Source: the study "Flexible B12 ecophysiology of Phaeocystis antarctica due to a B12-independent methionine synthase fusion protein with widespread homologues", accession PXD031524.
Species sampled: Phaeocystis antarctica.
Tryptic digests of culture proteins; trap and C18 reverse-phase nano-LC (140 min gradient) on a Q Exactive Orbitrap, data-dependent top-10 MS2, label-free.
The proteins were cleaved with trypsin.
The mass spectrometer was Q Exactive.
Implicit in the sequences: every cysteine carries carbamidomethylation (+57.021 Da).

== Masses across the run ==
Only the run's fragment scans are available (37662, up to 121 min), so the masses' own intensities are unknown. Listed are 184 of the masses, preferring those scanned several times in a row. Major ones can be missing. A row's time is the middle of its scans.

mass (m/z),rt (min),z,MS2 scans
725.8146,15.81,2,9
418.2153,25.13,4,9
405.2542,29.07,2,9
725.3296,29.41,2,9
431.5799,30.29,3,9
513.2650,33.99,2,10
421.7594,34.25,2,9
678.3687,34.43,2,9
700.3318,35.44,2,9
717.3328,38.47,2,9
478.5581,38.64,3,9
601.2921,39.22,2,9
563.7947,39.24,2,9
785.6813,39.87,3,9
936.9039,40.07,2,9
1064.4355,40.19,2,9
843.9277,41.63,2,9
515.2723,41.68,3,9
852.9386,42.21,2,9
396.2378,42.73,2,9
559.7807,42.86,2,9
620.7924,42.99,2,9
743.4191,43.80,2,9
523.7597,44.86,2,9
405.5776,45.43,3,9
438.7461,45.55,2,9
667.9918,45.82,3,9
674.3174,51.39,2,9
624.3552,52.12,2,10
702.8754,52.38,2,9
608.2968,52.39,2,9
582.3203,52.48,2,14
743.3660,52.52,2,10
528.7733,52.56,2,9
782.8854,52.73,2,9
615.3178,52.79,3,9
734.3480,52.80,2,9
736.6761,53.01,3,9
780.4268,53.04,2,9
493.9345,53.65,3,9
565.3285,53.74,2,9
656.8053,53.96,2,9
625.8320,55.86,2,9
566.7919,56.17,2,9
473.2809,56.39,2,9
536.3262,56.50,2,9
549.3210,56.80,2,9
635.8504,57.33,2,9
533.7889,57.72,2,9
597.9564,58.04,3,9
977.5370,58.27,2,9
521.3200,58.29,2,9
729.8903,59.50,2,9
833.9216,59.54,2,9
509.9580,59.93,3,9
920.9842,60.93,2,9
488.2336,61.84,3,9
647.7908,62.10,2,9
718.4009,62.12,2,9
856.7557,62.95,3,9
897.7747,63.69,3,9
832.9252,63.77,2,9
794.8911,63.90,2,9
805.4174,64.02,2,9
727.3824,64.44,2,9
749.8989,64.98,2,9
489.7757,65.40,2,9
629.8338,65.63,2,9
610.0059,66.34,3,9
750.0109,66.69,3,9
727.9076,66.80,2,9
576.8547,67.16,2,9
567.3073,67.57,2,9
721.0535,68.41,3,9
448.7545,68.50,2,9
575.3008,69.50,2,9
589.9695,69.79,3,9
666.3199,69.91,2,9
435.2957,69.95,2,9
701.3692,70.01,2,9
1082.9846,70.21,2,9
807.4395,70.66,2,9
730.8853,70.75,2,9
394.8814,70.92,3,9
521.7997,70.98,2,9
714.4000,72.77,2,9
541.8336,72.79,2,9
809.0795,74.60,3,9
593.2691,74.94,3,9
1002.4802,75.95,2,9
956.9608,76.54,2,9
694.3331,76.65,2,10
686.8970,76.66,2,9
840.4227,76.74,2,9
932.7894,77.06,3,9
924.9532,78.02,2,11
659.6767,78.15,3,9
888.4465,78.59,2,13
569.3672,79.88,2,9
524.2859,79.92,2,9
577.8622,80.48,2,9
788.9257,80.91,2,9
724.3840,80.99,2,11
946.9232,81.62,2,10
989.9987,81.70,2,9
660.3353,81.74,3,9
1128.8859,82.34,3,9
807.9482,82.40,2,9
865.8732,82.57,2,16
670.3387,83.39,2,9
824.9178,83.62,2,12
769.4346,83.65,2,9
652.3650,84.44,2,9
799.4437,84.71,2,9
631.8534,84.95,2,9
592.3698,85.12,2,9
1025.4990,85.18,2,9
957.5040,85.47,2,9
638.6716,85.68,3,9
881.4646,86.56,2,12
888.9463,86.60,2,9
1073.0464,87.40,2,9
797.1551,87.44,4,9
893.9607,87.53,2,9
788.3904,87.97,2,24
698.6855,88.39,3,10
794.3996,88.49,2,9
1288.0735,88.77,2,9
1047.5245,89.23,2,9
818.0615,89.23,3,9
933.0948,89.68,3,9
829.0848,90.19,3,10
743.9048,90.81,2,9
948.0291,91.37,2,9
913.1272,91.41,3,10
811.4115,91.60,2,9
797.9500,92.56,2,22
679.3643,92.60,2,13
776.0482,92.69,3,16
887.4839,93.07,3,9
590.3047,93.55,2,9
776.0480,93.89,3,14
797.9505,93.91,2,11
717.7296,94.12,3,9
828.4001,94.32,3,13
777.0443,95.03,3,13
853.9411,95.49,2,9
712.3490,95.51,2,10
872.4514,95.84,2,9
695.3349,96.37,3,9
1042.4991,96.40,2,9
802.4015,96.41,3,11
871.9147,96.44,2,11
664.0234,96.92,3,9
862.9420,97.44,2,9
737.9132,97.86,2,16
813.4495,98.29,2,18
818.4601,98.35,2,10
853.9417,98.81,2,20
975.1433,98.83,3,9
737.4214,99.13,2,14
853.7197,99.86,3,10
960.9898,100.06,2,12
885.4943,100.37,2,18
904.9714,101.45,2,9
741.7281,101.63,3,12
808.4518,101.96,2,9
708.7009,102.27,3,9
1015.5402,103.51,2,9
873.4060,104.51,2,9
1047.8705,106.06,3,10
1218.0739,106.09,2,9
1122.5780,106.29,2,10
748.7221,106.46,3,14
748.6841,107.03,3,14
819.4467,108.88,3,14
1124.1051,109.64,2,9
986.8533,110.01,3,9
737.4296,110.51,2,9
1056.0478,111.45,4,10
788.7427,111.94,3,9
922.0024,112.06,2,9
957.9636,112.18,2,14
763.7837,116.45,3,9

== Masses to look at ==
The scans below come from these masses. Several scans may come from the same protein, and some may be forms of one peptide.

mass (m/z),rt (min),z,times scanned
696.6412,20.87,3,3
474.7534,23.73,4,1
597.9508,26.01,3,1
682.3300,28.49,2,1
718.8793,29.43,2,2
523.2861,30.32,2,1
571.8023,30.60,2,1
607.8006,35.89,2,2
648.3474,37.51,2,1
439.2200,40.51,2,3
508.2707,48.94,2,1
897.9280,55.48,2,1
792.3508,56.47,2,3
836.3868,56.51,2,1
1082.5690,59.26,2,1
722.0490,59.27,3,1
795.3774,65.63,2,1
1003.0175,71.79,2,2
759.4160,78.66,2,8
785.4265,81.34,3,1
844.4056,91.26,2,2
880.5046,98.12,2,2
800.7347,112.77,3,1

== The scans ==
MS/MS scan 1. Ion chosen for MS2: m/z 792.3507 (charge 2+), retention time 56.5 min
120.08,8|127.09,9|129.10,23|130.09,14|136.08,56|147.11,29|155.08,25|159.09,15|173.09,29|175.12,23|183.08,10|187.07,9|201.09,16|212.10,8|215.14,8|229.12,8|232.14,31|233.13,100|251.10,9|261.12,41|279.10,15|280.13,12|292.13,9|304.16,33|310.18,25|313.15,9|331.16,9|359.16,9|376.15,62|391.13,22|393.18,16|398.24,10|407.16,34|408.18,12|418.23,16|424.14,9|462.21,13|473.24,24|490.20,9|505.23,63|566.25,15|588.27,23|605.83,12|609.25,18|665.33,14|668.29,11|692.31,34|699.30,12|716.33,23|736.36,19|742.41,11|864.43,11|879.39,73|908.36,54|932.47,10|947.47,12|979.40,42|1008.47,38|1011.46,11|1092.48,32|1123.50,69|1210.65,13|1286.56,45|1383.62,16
Leading candidate: EGEGSLM[+15.9949]QAVFDER - 0.90
Annotation: Imm-F at 120.08; y1 at 175.12; b2 at 187.07; y2 at 304.16; y4 at 566.25; y5 at 665.33; y6 at 736.36; y7 at 864.43; y8 at 1011.46

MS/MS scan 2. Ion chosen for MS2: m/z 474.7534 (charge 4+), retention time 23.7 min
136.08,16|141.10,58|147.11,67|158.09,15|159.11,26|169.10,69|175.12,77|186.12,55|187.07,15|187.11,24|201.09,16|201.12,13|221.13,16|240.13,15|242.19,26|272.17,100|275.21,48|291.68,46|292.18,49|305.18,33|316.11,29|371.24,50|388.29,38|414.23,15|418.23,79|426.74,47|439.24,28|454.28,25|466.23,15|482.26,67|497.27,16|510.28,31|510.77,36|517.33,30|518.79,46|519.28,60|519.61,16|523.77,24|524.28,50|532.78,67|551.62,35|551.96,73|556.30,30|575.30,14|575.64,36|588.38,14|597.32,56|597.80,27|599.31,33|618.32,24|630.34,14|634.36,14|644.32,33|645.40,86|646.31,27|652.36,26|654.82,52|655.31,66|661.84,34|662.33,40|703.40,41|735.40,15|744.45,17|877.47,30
Leading candidate: RPAGARPEQTEDAEIKK - 0.99
Annotation: y1 at 147.11; y2 at 275.21; b6^2 at 305.18; int. EDA at 316.11; y3 at 388.29; b8^2 at 418.23; b9^2 at 482.26; y4 at 517.33; b10-H2O^2 at 523.77; b10-NH3^2 at 524.28; b10^2 at 532.78; y5 at 588.38; y11^2 at 644.32; b12-NH3^2 at 646.31; b12^2 at 654.82; b12^2 13C at 655.31; y6 at 703.40

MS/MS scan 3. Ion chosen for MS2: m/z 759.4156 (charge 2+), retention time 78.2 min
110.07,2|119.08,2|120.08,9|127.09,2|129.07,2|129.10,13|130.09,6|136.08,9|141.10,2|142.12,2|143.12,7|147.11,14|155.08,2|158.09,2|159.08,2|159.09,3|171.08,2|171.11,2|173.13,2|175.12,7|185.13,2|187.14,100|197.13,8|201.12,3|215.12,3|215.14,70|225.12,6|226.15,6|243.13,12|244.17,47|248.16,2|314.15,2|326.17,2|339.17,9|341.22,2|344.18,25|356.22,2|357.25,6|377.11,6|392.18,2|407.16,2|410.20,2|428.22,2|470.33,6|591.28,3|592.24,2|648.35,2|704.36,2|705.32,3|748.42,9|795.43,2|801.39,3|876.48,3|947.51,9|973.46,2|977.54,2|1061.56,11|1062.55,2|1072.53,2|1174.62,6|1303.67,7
Leading candidate: TLELNAQYDLLPK - 0.99
Annotation: y1-H2O at 129.10; y1-NH3 at 130.09; Imm-Y at 136.08; y1 at 147.11; a2 at 187.14; b2-H2O at 197.13; b2 at 215.14; int. LE-H2O at 225.12; y2-H2O at 226.15; int. LE at 243.13; y2 at 244.17; int. NAQ at 314.15; b3-H2O at 326.17; b3 at 344.18; int. LEL at 356.22; y3 at 357.25; int. YDL at 392.18; int. QYD at 407.16; int. ELNA at 428.22; y4 at 470.33; y6 at 748.42; y7 at 876.48; y8 at 947.51; y9 at 1061.56

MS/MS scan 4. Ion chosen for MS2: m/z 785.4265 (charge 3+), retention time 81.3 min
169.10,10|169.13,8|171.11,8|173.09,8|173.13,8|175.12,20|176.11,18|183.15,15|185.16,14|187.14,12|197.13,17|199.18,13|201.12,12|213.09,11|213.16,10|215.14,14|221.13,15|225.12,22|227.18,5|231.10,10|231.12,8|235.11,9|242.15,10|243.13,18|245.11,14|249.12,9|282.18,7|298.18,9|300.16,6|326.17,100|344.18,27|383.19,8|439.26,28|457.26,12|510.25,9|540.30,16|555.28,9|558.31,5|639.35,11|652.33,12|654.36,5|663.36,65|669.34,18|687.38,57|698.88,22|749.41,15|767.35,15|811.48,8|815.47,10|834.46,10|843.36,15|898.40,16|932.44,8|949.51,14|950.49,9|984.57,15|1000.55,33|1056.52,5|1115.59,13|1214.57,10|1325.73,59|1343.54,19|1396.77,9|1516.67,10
Leading candidate: [+42.0106]-SLTITEVATAPIDGQKPGTSGLR - 0.99
Annotation: int. AP at 169.10; int. VA at 171.11; int. AT at 173.09; y1 at 175.12; int. TE-H2O at 213.09; a2 at 215.14; b2-H2O at 225.12; int. TE at 231.10; b2 at 243.13; int. API at 282.18; int. EVA at 300.16; b3-H2O at 326.17; b3 at 344.18; int. PIDG at 383.19; b4-H2O at 439.26; b4 at 457.26; b5-H2O at 540.30; b5 at 558.31; int. PIDGQK at 639.35; y13-H2O^2 at 654.36; y13^2 at 663.36; b6-H2O at 669.34; y7 at 687.38; y14^2 at 698.88; y15^2 at 749.41; y8 at 815.47; b16^2 at 834.46; y19^2 at 949.51; y10 at 1000.55; y11 at 1115.59; y13 at 1325.73; y14 at 1396.77

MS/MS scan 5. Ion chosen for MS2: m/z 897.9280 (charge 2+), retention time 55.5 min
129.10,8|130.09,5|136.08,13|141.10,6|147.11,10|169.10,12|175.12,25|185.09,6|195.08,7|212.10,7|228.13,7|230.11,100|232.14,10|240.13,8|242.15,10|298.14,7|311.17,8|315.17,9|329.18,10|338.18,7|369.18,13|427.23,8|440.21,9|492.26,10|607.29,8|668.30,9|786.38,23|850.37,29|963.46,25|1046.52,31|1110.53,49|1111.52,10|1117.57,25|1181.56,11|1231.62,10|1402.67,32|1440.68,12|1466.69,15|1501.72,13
Leading candidate: TQVGNNAFLNEDLM[+15.9949]GR - 0.99
Annotation: y1 at 175.12; b2-H2O at 212.10; int. QV at 228.13; b2 at 230.11; y2 at 232.14; b3-H2O at 311.17; b3 at 329.18; b4-NH3 at 369.18; y4 at 492.26; y5 at 607.29; b7-NH3 at 668.30; y7-CH4SO at 786.38; y7 at 850.37; y8 at 963.46; y9-CH4SO at 1046.52; y9 at 1110.53; y10-CH4SO at 1117.57; y10 at 1181.56; y13-CH4SO at 1402.67; y13 at 1466.69

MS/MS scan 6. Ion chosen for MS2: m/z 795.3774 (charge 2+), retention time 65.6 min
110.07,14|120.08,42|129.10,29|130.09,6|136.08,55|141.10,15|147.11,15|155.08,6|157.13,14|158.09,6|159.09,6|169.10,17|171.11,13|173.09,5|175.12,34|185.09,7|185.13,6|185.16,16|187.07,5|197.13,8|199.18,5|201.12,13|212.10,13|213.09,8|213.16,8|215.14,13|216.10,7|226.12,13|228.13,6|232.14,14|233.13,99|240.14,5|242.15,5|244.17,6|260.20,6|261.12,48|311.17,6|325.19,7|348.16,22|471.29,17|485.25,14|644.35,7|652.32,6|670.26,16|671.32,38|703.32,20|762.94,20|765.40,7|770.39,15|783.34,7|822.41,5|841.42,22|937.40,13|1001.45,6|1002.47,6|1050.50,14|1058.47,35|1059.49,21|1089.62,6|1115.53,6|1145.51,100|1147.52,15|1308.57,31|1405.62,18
Leading candidate: LAPYSGCAVGEYFR - 0.99
Annotation: Imm-F at 120.08; Imm-Y at 136.08; int. AP-CO at 141.10; a2 at 157.13; y1-NH3 at 158.09; int. AP at 169.10; int. AV at 171.11; y1 at 175.12; b2 at 185.13; int. GE at 187.07; int. AVG at 228.13; int. PY-CO at 233.13; int. PY at 261.12; int. PYS at 348.16; y3 at 485.25; y5 at 671.32; y12^2 at 703.32; y6 at 770.39; y7 at 841.42; y8 at 1001.45; y9 at 1058.47; y10 at 1145.51; y11 at 1308.57; y12 at 1405.62

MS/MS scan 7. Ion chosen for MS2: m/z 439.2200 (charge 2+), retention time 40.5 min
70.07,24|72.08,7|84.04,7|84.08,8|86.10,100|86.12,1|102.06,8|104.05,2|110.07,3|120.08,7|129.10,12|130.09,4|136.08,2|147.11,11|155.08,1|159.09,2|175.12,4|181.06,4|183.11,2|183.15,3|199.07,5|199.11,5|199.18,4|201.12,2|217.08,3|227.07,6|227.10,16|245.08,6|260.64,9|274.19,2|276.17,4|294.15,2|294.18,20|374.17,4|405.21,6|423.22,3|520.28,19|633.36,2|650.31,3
Leading candidate: EDLPEFK - 0.99
Annotation: Imm-P at 70.07; Imm-E-H2O at 84.04; Imm-K-NH3 at 84.08; Imm-L/I at 86.10; a1 at 102.06; Imm-F at 120.08; y1-H2O at 129.10; y1-NH3 at 130.09; y1 at 147.11; int. PE-CO at 199.11; a2 at 217.08; b2-H2O at 227.07; int. PE at 227.10; b2 at 245.08; y4^2 at 260.64; y2-H2O at 276.17; y2 at 294.18; int. PEF at 374.17; y3-H2O at 405.21; y3 at 423.22; y4 at 520.28; y5 at 633.36

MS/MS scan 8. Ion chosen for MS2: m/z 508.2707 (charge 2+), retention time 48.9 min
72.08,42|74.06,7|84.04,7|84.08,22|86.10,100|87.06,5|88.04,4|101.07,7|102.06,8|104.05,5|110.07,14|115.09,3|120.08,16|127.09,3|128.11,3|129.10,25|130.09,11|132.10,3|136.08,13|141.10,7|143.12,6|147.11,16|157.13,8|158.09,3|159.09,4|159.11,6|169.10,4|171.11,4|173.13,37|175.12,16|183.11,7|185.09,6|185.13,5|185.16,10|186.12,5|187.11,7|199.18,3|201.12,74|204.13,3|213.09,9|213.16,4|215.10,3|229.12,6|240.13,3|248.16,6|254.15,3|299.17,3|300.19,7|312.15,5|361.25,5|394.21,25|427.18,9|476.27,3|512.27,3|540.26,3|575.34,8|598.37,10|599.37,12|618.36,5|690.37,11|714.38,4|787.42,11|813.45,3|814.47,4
Leading candidate: DLPDVDLTK - 0.99
Annotation: Imm-V at 72.08; Imm-T at 74.06; Imm-K-NH3 at 84.08; Imm-L/I at 86.10; a1 at 88.04; y1-H2O at 129.10; y1-NH3 at 130.09; y1 at 147.11; int. PD-CO at 185.09; int. DV-CO at 187.11; a2 at 201.12; int. PD at 213.09; int. DV at 215.10; b2 at 229.12; y2 at 248.16; int. PDV at 312.15; y3 at 361.25; y7^2 at 394.21; int. PDVD at 427.18; y4 at 476.27; a5 at 512.27; b5 at 540.26; y5 at 575.34; y6 at 690.37; y7 at 787.42

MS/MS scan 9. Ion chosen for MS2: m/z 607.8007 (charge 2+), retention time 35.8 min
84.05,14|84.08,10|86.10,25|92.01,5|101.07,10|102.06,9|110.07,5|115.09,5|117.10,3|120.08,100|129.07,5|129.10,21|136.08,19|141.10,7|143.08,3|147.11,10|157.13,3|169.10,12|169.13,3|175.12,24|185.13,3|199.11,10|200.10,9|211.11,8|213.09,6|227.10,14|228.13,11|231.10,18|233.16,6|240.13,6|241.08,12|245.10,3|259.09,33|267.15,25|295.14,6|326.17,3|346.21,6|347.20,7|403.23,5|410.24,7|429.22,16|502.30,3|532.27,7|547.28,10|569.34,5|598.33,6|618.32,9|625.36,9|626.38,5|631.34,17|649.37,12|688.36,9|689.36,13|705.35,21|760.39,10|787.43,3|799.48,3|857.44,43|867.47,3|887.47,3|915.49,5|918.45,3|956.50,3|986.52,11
Leading candidate: EEVPEVEVER - 0.99
Annotation: Imm-E-H2O at 84.05; a1 at 102.06; y1 at 175.12; a2 at 231.10; b2-H2O at 241.08; b2 at 259.09; int. EVP at 326.17; y3 at 403.23; y7^2 at 429.22; y4 at 532.27; y5 at 631.34; y6 at 760.39; y7 at 857.44; y8 at 956.50

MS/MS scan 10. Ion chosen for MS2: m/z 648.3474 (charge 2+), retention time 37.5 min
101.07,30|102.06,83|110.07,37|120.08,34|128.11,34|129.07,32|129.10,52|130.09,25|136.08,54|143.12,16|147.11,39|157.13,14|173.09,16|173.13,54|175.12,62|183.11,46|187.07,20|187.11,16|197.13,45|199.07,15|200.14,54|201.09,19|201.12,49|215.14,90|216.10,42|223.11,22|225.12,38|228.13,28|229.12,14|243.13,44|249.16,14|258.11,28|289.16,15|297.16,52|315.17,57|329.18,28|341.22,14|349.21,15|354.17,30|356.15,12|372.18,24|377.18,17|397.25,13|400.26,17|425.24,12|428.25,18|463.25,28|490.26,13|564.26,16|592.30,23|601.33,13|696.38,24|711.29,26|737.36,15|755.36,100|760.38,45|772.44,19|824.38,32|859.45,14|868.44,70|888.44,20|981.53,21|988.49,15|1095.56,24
Leading candidate: VTNLIYENTTK - 0.99
Annotation: Imm-E at 102.06; y1-H2O at 129.10; y1-NH3 at 130.09; Imm-Y at 136.08; y1 at 147.11; a2 at 173.13; b2-H2O at 183.11; b2 at 201.12; b3-H2O at 297.16; b3 at 315.17; int. TNL at 329.18; int. NLI at 341.22; y3 at 349.21; a4 at 400.26; b4 at 428.25; y4 at 463.25; y5 at 592.30; y6 at 755.36; y7 at 868.44; y8 at 981.53; y9 at 1095.56
Another precursor seems to contribute: ELEVLM[+15.9949]M[+15.9949]QNR (2+), giving y1 at 175.12; b2 at 243.13; y2 at 289.16; b3 at 372.18; y4 at 564.26; y5 at 711.29; y6 at 824.38

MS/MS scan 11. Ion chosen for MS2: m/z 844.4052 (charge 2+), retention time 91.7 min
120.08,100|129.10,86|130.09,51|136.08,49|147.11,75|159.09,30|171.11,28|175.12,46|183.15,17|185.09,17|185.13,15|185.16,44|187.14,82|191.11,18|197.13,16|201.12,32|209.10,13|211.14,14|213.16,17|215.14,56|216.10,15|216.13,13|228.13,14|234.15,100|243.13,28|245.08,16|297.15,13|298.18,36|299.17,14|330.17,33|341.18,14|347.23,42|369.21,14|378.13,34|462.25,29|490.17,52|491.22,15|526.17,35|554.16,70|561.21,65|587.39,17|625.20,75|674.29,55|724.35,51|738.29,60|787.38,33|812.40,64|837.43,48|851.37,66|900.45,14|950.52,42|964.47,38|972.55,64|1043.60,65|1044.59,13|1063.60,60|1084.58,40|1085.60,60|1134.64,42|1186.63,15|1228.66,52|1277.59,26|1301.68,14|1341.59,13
Leading candidate: DN[-17.0265]GM[+15.9949]HALIIFDDLSK - 0.70; something unlisted - 0.30
Annotation: Imm-F at 120.08; y1-H2O at 129.10; y1-NH3 at 130.09; y1 at 147.11; y2-H2O at 216.13; y2 at 234.15; y3 at 347.23; int. FDD at 378.13; y4 at 462.25; b5-CH4SO at 490.17; a5 at 526.17; b5 at 554.16; b6-CH4SO at 561.21; b6 at 625.20; b7-CH4SO at 674.29; y6 at 724.35; b7 at 738.29; b8-CH4SO at 787.38; precursor-CH4SO^2 at 812.40; y7 at 837.43; b8 at 851.37; y8 at 950.52; b9 at 964.47; y9 at 1063.60; y10 at 1134.64; b12 at 1341.59

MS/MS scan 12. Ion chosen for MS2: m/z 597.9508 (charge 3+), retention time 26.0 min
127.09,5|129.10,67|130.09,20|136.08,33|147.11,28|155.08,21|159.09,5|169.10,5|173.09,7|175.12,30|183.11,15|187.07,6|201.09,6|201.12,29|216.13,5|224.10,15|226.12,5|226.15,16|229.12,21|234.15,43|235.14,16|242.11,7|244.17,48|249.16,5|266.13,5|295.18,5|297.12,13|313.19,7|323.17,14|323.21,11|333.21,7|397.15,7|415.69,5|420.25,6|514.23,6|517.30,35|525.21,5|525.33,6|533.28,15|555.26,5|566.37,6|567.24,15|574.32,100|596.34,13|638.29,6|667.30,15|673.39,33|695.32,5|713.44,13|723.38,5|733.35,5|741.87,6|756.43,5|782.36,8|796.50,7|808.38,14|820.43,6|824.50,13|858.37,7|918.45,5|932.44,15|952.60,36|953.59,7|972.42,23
Leading candidate: IDGSHQGYNM[+15.9949]VGPSVSK - 0.99
Annotation: int. GP-CO at 127.09; y1-H2O at 129.10; y1-NH3 at 130.09; Imm-Y at 136.08; y1 at 147.11; int. GP at 155.08; a2 at 201.12; y2-H2O at 216.13; int. GPS-H2O at 224.10; b2 at 229.12; y2 at 234.15; int. GPS at 242.11; int. HQ at 266.13; y3 at 333.21; int. DGSH at 397.15; y4 at 420.25; y5 at 517.30; y6 at 574.32; b6 at 638.29; y7 at 673.39; y8-CH4SO at 756.43; y15^2 at 782.36; y8 at 820.43; b8 at 858.37; b9 at 972.42

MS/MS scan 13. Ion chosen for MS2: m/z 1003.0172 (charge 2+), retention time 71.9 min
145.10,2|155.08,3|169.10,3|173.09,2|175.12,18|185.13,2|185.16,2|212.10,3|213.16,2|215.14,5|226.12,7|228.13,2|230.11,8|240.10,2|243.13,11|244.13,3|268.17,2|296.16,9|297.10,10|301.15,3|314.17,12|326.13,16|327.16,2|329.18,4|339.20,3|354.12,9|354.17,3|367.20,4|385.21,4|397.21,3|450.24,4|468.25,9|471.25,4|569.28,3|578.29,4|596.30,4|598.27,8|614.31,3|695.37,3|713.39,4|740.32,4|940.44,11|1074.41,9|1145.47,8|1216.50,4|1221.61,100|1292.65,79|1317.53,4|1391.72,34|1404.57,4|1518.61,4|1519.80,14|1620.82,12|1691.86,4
Leading candidate: ELAATQVAPAITVASEYDR - 0.99
Annotation: int. AT-CO at 145.10; int. AT-H2O at 155.08; int. AP at 169.10; int. AT at 173.09; y1 at 175.12; int. LA at 185.13; int. TQ-H2O at 212.10; a2 at 215.14; int. AAT-H2O at 226.12; int. QV at 228.13; int. TQ at 230.11; b2 at 243.13; int. AAT at 244.13; int. VAP at 268.17; b3-H2O at 296.16; int. ATQ at 301.15; b3 at 314.17; int. TQV at 329.18; int. VAPA at 339.20; b4-H2O at 367.20; b4 at 385.21; b5-H2O at 468.25; b6-H2O at 596.30; b6 at 614.31; b7-H2O at 695.37; b7 at 713.39; y6 at 740.32; y8 at 940.44; y11 at 1221.61; y12 at 1292.65; y13 at 1391.72; y15 at 1620.82; y16 at 1691.86

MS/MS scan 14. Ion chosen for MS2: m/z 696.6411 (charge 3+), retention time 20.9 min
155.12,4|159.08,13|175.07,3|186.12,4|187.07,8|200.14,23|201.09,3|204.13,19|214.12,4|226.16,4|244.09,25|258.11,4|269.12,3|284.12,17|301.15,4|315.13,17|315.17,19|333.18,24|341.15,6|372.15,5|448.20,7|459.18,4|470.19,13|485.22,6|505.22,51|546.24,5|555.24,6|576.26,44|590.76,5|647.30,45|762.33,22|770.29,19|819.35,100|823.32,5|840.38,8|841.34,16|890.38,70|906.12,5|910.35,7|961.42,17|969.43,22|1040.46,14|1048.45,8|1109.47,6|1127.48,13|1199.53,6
Leading candidate: AKPADGEGGGEASAAGDAAGDEGK - 0.99
Annotation: int. AS at 159.08; y2-H2O at 186.12; int. AD at 187.07; b2 at 200.14; int. EA at 201.09; y2 at 204.13; int. KP at 226.16; int. ADG at 244.09; int. GEA at 258.11; int. PAD at 284.12; int. ASAA at 301.15; int. GGEA at 315.13; y3-H2O at 315.17; y3 at 333.18; int. PADG at 341.15; y4 at 448.20; int. PADGE at 470.19; b11^2 at 485.22; y5 at 505.22; b13-H2O^2 at 555.24; y6 at 576.26; b14-H2O^2 at 590.76; y7 at 647.30; y8 at 762.33; y9 at 819.35; b10 at 840.38; y10 at 890.38; y11 at 961.42; b11 at 969.43; b12 at 1040.46; y12 at 1048.45; b13-H2O at 1109.47; b13 at 1127.48

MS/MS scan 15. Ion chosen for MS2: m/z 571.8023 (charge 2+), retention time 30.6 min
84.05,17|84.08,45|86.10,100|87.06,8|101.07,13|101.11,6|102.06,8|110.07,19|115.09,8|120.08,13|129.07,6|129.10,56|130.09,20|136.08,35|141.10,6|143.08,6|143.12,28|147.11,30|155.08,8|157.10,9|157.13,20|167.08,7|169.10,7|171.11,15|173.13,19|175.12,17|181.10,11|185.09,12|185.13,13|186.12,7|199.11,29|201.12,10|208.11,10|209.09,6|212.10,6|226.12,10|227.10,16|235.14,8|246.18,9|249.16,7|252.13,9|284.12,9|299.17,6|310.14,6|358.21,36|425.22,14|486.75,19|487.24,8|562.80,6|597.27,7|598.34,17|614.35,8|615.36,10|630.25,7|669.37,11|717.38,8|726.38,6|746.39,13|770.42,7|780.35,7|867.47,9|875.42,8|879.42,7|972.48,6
Leading candidate: AVPEGMTVPNK - 0.90
Annotation: Imm-E-H2O at 84.05; Imm-K-NH3 at 84.08; Imm-N at 87.06; Imm-K at 101.11; Imm-E at 102.06; y1-H2O at 129.10; y1-NH3 at 130.09; a2 at 143.12; y1 at 147.11; b2 at 171.11; y3 at 358.21; y9^2 at 486.75; precursor-H2O^2 at 562.80; y7 at 746.39; y8 at 875.42; y9 at 972.48

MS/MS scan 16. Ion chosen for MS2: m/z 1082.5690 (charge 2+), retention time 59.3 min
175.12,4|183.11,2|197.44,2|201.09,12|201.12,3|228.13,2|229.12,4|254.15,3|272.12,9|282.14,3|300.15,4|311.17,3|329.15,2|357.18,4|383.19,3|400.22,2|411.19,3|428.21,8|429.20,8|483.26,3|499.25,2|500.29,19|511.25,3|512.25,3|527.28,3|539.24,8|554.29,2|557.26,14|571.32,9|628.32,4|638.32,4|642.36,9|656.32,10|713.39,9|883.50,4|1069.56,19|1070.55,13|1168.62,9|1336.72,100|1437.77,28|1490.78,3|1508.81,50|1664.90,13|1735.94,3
Leading candidate: EVAEAGVATPAVGEAVAAAPVER - 0.99
Annotation: y1 at 175.12; int. AE at 201.09; a2 at 201.12; int. AGV at 228.13; b2 at 229.12; int. AEA at 272.12; b3-H2O at 282.14; b3 at 300.15; int. AAAP at 311.17; int. AEAG at 329.15; int. EAGV at 357.18; b4-H2O at 411.19; b4 at 429.20; y4-NH3 at 483.26; y4 at 500.29; b6-H2O at 539.24; b6 at 557.26; y5 at 571.32; b7-H2O at 638.32; y6 at 642.36; b7 at 656.32; y7 at 713.39; y9 at 883.50; y11 at 1069.56; y14 at 1336.72; y15 at 1437.77; y16-H2O at 1490.78; y16 at 1508.81; y18 at 1664.90; y19 at 1735.94

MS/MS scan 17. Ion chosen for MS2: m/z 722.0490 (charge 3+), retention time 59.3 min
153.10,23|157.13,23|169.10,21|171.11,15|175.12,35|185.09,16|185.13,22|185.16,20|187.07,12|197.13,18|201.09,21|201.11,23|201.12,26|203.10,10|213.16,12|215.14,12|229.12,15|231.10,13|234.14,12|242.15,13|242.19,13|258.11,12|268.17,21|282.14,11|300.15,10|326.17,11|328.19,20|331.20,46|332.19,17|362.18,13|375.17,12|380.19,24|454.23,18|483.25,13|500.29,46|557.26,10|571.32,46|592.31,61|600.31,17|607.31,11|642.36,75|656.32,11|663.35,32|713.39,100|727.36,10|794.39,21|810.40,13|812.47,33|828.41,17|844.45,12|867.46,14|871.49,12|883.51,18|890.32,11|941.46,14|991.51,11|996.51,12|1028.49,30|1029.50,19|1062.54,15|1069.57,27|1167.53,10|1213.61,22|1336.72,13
The same neutral mass as scan 16, in a different charge state and at about the same time. The peaks in common include scan 16's y1, y4, y5, y6, y7, y9, y11 and y14.
Leading candidate: EVAEAGVATPAVGEAVAAAPVER - 0.99
Annotation: int. PA at 169.10; int. VA at 171.11; y1 at 175.12; int. GE at 187.07; int. PV at 197.13; int. AE at 201.09; a2 at 201.12; b2 at 229.12; int. AVA at 242.15; int. EAG at 258.11; int. PAV at 268.17; b3-H2O at 282.14; b3 at 300.15; int. PVE at 326.17; int. PAVGE at 454.23; y4-NH3 at 483.25; y4 at 500.29; b6 at 557.26; y5 at 571.32; y6 at 642.36; b7 at 656.32; y7 at 713.39; b8 at 727.36; b9-H2O at 810.40; y8 at 812.47; b9 at 828.41; y9 at 883.51; b11 at 996.51; y11 at 1069.57; y14 at 1336.72

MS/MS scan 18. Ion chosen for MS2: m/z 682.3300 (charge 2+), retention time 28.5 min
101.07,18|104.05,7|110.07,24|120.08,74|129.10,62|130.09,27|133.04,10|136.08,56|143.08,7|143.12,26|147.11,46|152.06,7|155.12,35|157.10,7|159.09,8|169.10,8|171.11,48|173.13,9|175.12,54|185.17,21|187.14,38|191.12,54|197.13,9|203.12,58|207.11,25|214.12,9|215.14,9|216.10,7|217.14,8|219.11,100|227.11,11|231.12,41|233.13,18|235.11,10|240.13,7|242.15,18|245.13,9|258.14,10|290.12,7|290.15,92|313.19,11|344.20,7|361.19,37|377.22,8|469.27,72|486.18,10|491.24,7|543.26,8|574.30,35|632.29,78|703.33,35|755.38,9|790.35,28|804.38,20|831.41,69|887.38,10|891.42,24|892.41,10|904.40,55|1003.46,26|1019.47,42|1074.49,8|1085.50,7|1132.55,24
Leading candidate: AFAAVNSAPSDADK - 0.99
Annotation: Imm-F at 120.08; y1-H2O at 129.10; y1-NH3 at 130.09; int. AA at 143.08; int. AV-CO at 143.12; y1 at 147.11; int. AP at 169.10; int. AV at 171.11; a2 at 191.12; int. VN at 214.12; b2 at 219.11; int. AAV at 242.15; b3 at 290.15; b4 at 361.19; int. PSDAD at 486.18; b6 at 574.30; y6 at 632.29; y7 at 703.33; y8 at 790.35; y9-NH3 at 887.38; y9 at 904.40; y10 at 1003.46; y11 at 1074.49; b12-NH3 at 1085.50

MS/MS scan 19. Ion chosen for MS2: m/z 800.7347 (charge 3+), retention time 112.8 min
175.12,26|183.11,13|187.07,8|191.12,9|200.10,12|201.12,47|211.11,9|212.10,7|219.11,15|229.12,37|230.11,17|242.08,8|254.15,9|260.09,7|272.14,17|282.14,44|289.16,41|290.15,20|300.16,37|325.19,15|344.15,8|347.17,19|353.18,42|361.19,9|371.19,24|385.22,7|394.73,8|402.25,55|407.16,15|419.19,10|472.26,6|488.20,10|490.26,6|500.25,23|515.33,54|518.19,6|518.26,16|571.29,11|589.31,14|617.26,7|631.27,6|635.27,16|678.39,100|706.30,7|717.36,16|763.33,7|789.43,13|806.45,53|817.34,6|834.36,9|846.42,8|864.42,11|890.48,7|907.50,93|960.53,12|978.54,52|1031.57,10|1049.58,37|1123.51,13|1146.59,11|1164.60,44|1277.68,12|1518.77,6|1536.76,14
Leading candidate: EVAAFAQFGSDLDAATQYLLNR - 0.99
Annotation: y1 at 175.12; int. DA at 187.07; int. AF-CO at 191.12; int. AQ at 200.10; a2 at 201.12; b2-H2O at 211.11; int. TQ-H2O at 212.10; int. AF at 219.11; b2 at 229.12; int. TQ at 230.11; int. GSD-H2O at 242.08; int. GSD at 260.09; y2-NH3 at 272.14; b3-H2O at 282.14; y2 at 289.16; int. AAF at 290.15; b3 at 300.16; int. DLD at 344.15; int. FAQ at 347.17; b4-H2O at 353.18; int. AAFA at 361.19; b4 at 371.19; y3-NH3 at 385.22; y3 at 402.25; int. FGSD at 407.16; a5 at 490.26; b5-H2O at 500.25; y4 at 515.33; b5 at 518.26; b6-H2O at 571.29; y5 at 678.39; b7 at 717.36; y6-NH3 at 789.43; y6 at 806.45; b8-H2O at 846.42; b8 at 864.42; y7-NH3 at 890.48; y7 at 907.50; y8-H2O at 960.53; y8 at 978.54; y9-H2O at 1031.57; y9 at 1049.58; b11 at 1123.51; y10-H2O at 1146.59; y10 at 1164.60; y11 at 1277.68; y14-H2O at 1518.77; y14 at 1536.76

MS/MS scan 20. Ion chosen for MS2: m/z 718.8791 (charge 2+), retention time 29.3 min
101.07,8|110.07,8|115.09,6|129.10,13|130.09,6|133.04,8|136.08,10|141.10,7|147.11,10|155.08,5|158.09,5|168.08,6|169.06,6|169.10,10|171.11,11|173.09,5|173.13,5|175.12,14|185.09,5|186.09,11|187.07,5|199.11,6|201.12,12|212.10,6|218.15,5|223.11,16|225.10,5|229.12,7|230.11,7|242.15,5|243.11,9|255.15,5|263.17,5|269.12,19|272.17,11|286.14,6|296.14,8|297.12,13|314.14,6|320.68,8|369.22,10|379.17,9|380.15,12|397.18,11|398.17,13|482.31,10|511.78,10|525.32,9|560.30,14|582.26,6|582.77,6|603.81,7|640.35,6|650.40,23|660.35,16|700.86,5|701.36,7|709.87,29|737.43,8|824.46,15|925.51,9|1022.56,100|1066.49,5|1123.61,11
Leading candidate: QGGATPTSSPAPLPR - 0.99
Annotation: a1 at 101.07; int. PA-CO at 141.10; int. AT-H2O at 155.08; a2 at 158.09; b2-H2O at 168.08; b2-NH3 at 169.06; int. PA at 169.10; int. TP-CO at 171.11; int. AT at 173.09; y1 at 175.12; int. SP at 185.09; b2 at 186.09; int. TP at 199.11; int. GAT-H2O at 212.10; b3-H2O at 225.10; int. GAT at 230.11; b3 at 243.11; y2-NH3 at 255.15; y2 at 272.17; int. PTS at 286.14; b4-H2O at 296.14; b4-NH3 at 297.12; b4 at 314.14; y7^2 at 369.22; b5-H2O at 397.18; b5-NH3 at 398.17; y4 at 482.31; y10^2 at 511.78; y6 at 650.40; precursor-H2O^2 at 709.87; y7 at 737.43; y8 at 824.46; y9 at 925.51; y10 at 1022.56; y11 at 1123.61

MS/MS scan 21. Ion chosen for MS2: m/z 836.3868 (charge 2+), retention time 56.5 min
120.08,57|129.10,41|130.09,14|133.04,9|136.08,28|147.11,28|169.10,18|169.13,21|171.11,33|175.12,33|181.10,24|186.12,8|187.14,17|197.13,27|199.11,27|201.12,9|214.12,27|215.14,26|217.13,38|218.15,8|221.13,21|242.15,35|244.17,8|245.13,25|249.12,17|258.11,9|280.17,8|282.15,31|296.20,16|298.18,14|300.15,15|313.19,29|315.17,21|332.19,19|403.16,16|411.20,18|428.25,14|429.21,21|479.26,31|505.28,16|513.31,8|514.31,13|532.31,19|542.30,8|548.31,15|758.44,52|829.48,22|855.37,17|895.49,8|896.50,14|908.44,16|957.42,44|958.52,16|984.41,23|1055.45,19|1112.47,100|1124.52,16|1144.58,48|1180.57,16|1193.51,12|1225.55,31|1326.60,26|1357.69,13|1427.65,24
Leading candidate: FPTTIGAECTDFNAK - 0.99
Annotation: Imm-F at 120.08; y1-H2O at 129.10; y1-NH3 at 130.09; Imm-C(cam) at 133.04; y1 at 147.11; y2-NH3 at 201.12; a2 at 217.13; y2 at 218.15; int. IGA at 242.15; b2 at 245.13; int. GAE at 258.11; int. PTT-H2O at 282.15; int. PTT at 300.15; y3-NH3 at 315.17; y3 at 332.19; b4-H2O at 429.21; y4 at 479.26; b5-H2O at 542.30; y7 at 855.37; y8 at 984.41; y9 at 1055.45; y10 at 1112.47; b11 at 1193.51; y11 at 1225.55; y12 at 1326.60; y13 at 1427.65

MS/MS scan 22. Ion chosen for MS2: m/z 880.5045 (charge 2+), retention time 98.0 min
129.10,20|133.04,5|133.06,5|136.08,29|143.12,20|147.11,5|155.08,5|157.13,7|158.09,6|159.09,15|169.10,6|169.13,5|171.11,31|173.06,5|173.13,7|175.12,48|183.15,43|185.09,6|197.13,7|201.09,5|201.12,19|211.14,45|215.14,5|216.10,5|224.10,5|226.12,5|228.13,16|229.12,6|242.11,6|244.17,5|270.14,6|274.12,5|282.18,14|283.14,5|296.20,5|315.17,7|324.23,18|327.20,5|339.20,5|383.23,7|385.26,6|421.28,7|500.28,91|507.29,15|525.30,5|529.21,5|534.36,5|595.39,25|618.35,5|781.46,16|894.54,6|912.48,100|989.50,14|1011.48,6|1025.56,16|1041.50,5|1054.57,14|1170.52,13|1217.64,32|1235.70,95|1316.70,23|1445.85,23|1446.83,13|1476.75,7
Leading candidate: AVGSPLPLLPISDPIDR - 0.99
Annotation: a2 at 143.12; y1-NH3 at 158.09; b2 at 171.11; int. IS-CO at 173.13; y1 at 175.12; int. PL-CO at 183.15; int. SP at 185.09; int. IS at 201.12; int. PL at 211.14; int. GSP-H2O at 224.10; b3 at 228.13; int. ID at 229.12; int. GSP at 242.11; b4 at 315.17; int. LPL at 324.23; int. PLPL at 421.28; y4 at 500.28; b6-H2O at 507.29; b6 at 525.30; int. PLPLL at 534.36; y11^2 at 618.35; y8 at 912.48; y9 at 1025.56; y11 at 1235.70; y13 at 1445.85

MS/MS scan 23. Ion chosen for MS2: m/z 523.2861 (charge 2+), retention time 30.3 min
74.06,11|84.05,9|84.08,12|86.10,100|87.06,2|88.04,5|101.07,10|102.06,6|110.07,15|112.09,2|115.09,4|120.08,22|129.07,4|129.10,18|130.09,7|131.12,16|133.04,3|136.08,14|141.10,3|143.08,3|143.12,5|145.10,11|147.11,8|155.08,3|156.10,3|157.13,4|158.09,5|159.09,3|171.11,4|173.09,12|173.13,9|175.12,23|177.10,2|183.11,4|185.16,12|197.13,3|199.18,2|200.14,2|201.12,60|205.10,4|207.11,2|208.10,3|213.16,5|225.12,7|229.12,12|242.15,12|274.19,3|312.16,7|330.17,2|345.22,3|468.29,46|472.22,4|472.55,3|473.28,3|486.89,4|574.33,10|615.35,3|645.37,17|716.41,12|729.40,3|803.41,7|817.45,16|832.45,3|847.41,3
Leading candidate: DITAATQAVR - 0.99
Annotation: Imm-T at 74.06; Imm-Q-NH3 at 84.05; Imm-L/I at 86.10; a1 at 88.04; Imm-Q at 101.07; Imm-R-NH3 at 112.09; int. AA-CO at 115.09; int. AA at 143.08; int. AV-CO at 143.12; int. TA-CO at 145.10; int. TA-H2O at 155.08; y1-NH3 at 158.09; int. AV at 171.11; int. TA at 173.09; y1 at 175.12; a2 at 201.12; b2 at 229.12; y2 at 274.19; b3-H2O at 312.16; b3 at 330.17; y3 at 345.22; y4 at 473.28; y5 at 574.33; y6 at 645.37; y7 at 716.41; y8 at 817.45

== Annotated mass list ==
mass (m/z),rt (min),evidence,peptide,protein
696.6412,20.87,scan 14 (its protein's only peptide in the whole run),AKPADGEGGGEASAAGDAAGDEGK,Tudor-knot domain-containing protein (A0A7S0EN72) (rests on one peptide)
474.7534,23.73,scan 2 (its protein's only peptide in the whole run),RPAGARPEQTEDAEIKK,RNA helicase aquarius N-terminal domain-containing protein (A0A7S0E258) (rests on one peptide)
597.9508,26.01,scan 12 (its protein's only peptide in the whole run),IDGSHQGYNM[+15.9949]VGPSVSK,Complex I-B15 (A0A7S0I5J6) (rests on one peptide)
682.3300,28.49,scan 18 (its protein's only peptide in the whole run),AFAAVNSAPSDADK,Uncharacterized protein (A0A7S0EU30) (rests on one peptide)
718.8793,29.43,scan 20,QGGATPTSSPAPLPR,Acetyl-CoA carboxylase (A0A7S0EWT1)
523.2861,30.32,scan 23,DITAATQAVR,RRM domain-containing protein (A0A7S0HCA2)
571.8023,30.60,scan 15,AVPEGMTVPNK,Nicotinamide phosphoribosyltransferase (A0A7S0HLN1)
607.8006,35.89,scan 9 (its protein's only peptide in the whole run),EEVPEVEVER,HTH La-type RNA-binding domain-containing protein (A0A7S0E8H5) (rests on one peptide)
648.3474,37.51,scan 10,VTNLIYENTTK,"phosphoglucomutase (alpha-D-glucose-1,6-bisphosphate-dependent) (A0A7S0EQS2)"
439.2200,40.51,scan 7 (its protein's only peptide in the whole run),EDLPEFK,30S ribosomal protein S15 (A0A7S0EHK2) (rests on one peptide)
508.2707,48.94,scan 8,DLPDVDLTK,"phosphoglucomutase (alpha-D-glucose-1,6-bisphosphate-dependent) (A0A7S0EQS2)"
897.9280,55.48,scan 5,TQVGNNAFLNEDLM[+15.9949]GR,"Zeta-carotene desaturase, chloroplastic/chromoplastic (A0A7S0I513)"
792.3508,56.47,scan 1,EGEGSLM[+15.9949]QAVFDER,"Zeta-carotene desaturase, chloroplastic/chromoplastic (A0A7S0I513)"
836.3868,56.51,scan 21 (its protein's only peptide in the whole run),FPTTIGAECTDFNAK,Nodulation protein E (A0A7S0HRJ1) (rests on one peptide)
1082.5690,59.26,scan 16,EVAEAGVATPAVGEAVAAAPVER,RRM domain-containing protein (A0A7S0HCA2)
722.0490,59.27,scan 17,EVAEAGVATPAVGEAVAAAPVER,RRM domain-containing protein (A0A7S0HCA2)
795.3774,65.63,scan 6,LAPYSGCAVGEYFR,ATP synthase subunit alpha (A0A7S0HS29)
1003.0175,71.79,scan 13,ELAATQVAPAITVASEYDR,Uncharacterized protein (A0A7S0E0D3)
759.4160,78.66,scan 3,TLELNAQYDLLPK,Uncharacterized protein (A0A7S0HK19)
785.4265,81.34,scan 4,[+42.0106]-SLTITEVATAPIDGQKPGTSGLR,"phosphoglucomutase (alpha-D-glucose-1,6-bisphosphate-dependent) (A0A7S0EQS2)"
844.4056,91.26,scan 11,DN[-17.0265]GM[+15.9949]HALIIFDDLSK (uncertain),"ATP synthase subunit alpha (A0A7S0HS29), if the peptide is right"
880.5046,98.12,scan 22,AVGSPLPLLPISDPIDR,Acetyl-CoA carboxylase (A0A7S0EWT1)
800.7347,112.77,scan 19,EVAAFAQFGSDLDAATQYLLNR,ATP synthase subunit alpha (A0A7S0HS29)

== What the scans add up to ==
- Scans 1 and 5: 2 peptides of Zeta-carotene desaturase, chloroplastic/chromoplastic (PANT1444_LOCUS20762, A0A7S0I513). These scans cover residues 61-76 and 462-475 of its 588 residues.
- Scans 4, 8 and 10: 3 peptides of phosphoglucomutase (alpha-D-glucose-1,6-bisphosphate-dependent) (PANT1444_LOCUS11962, A0A7S0EQS2). These scans cover residues 2-24, 149-159 and 168-176 of its 603 residues.
- Scans 6 and 19: 2 peptides of ATP synthase subunit alpha (PANT1444_LOCUS12578, A0A7S0HS29). These scans cover residues 297-310 and 451-472 of its 565 residues. Scan 11 may belong here too.
- Scans 16, 17 and 23: 2 peptides of RRM domain-containing protein (PANT1444_LOCUS1263, A0A7S0HCA2). These scans cover residues 88-97 and 160-182 of its 271 residues.
- Scans 20 and 22: 2 peptides of Acetyl-CoA carboxylase (PANT1444_LOCUS14219, A0A7S0EWT1). These scans cover residues 293-307 and 962-978 of its 1322 residues.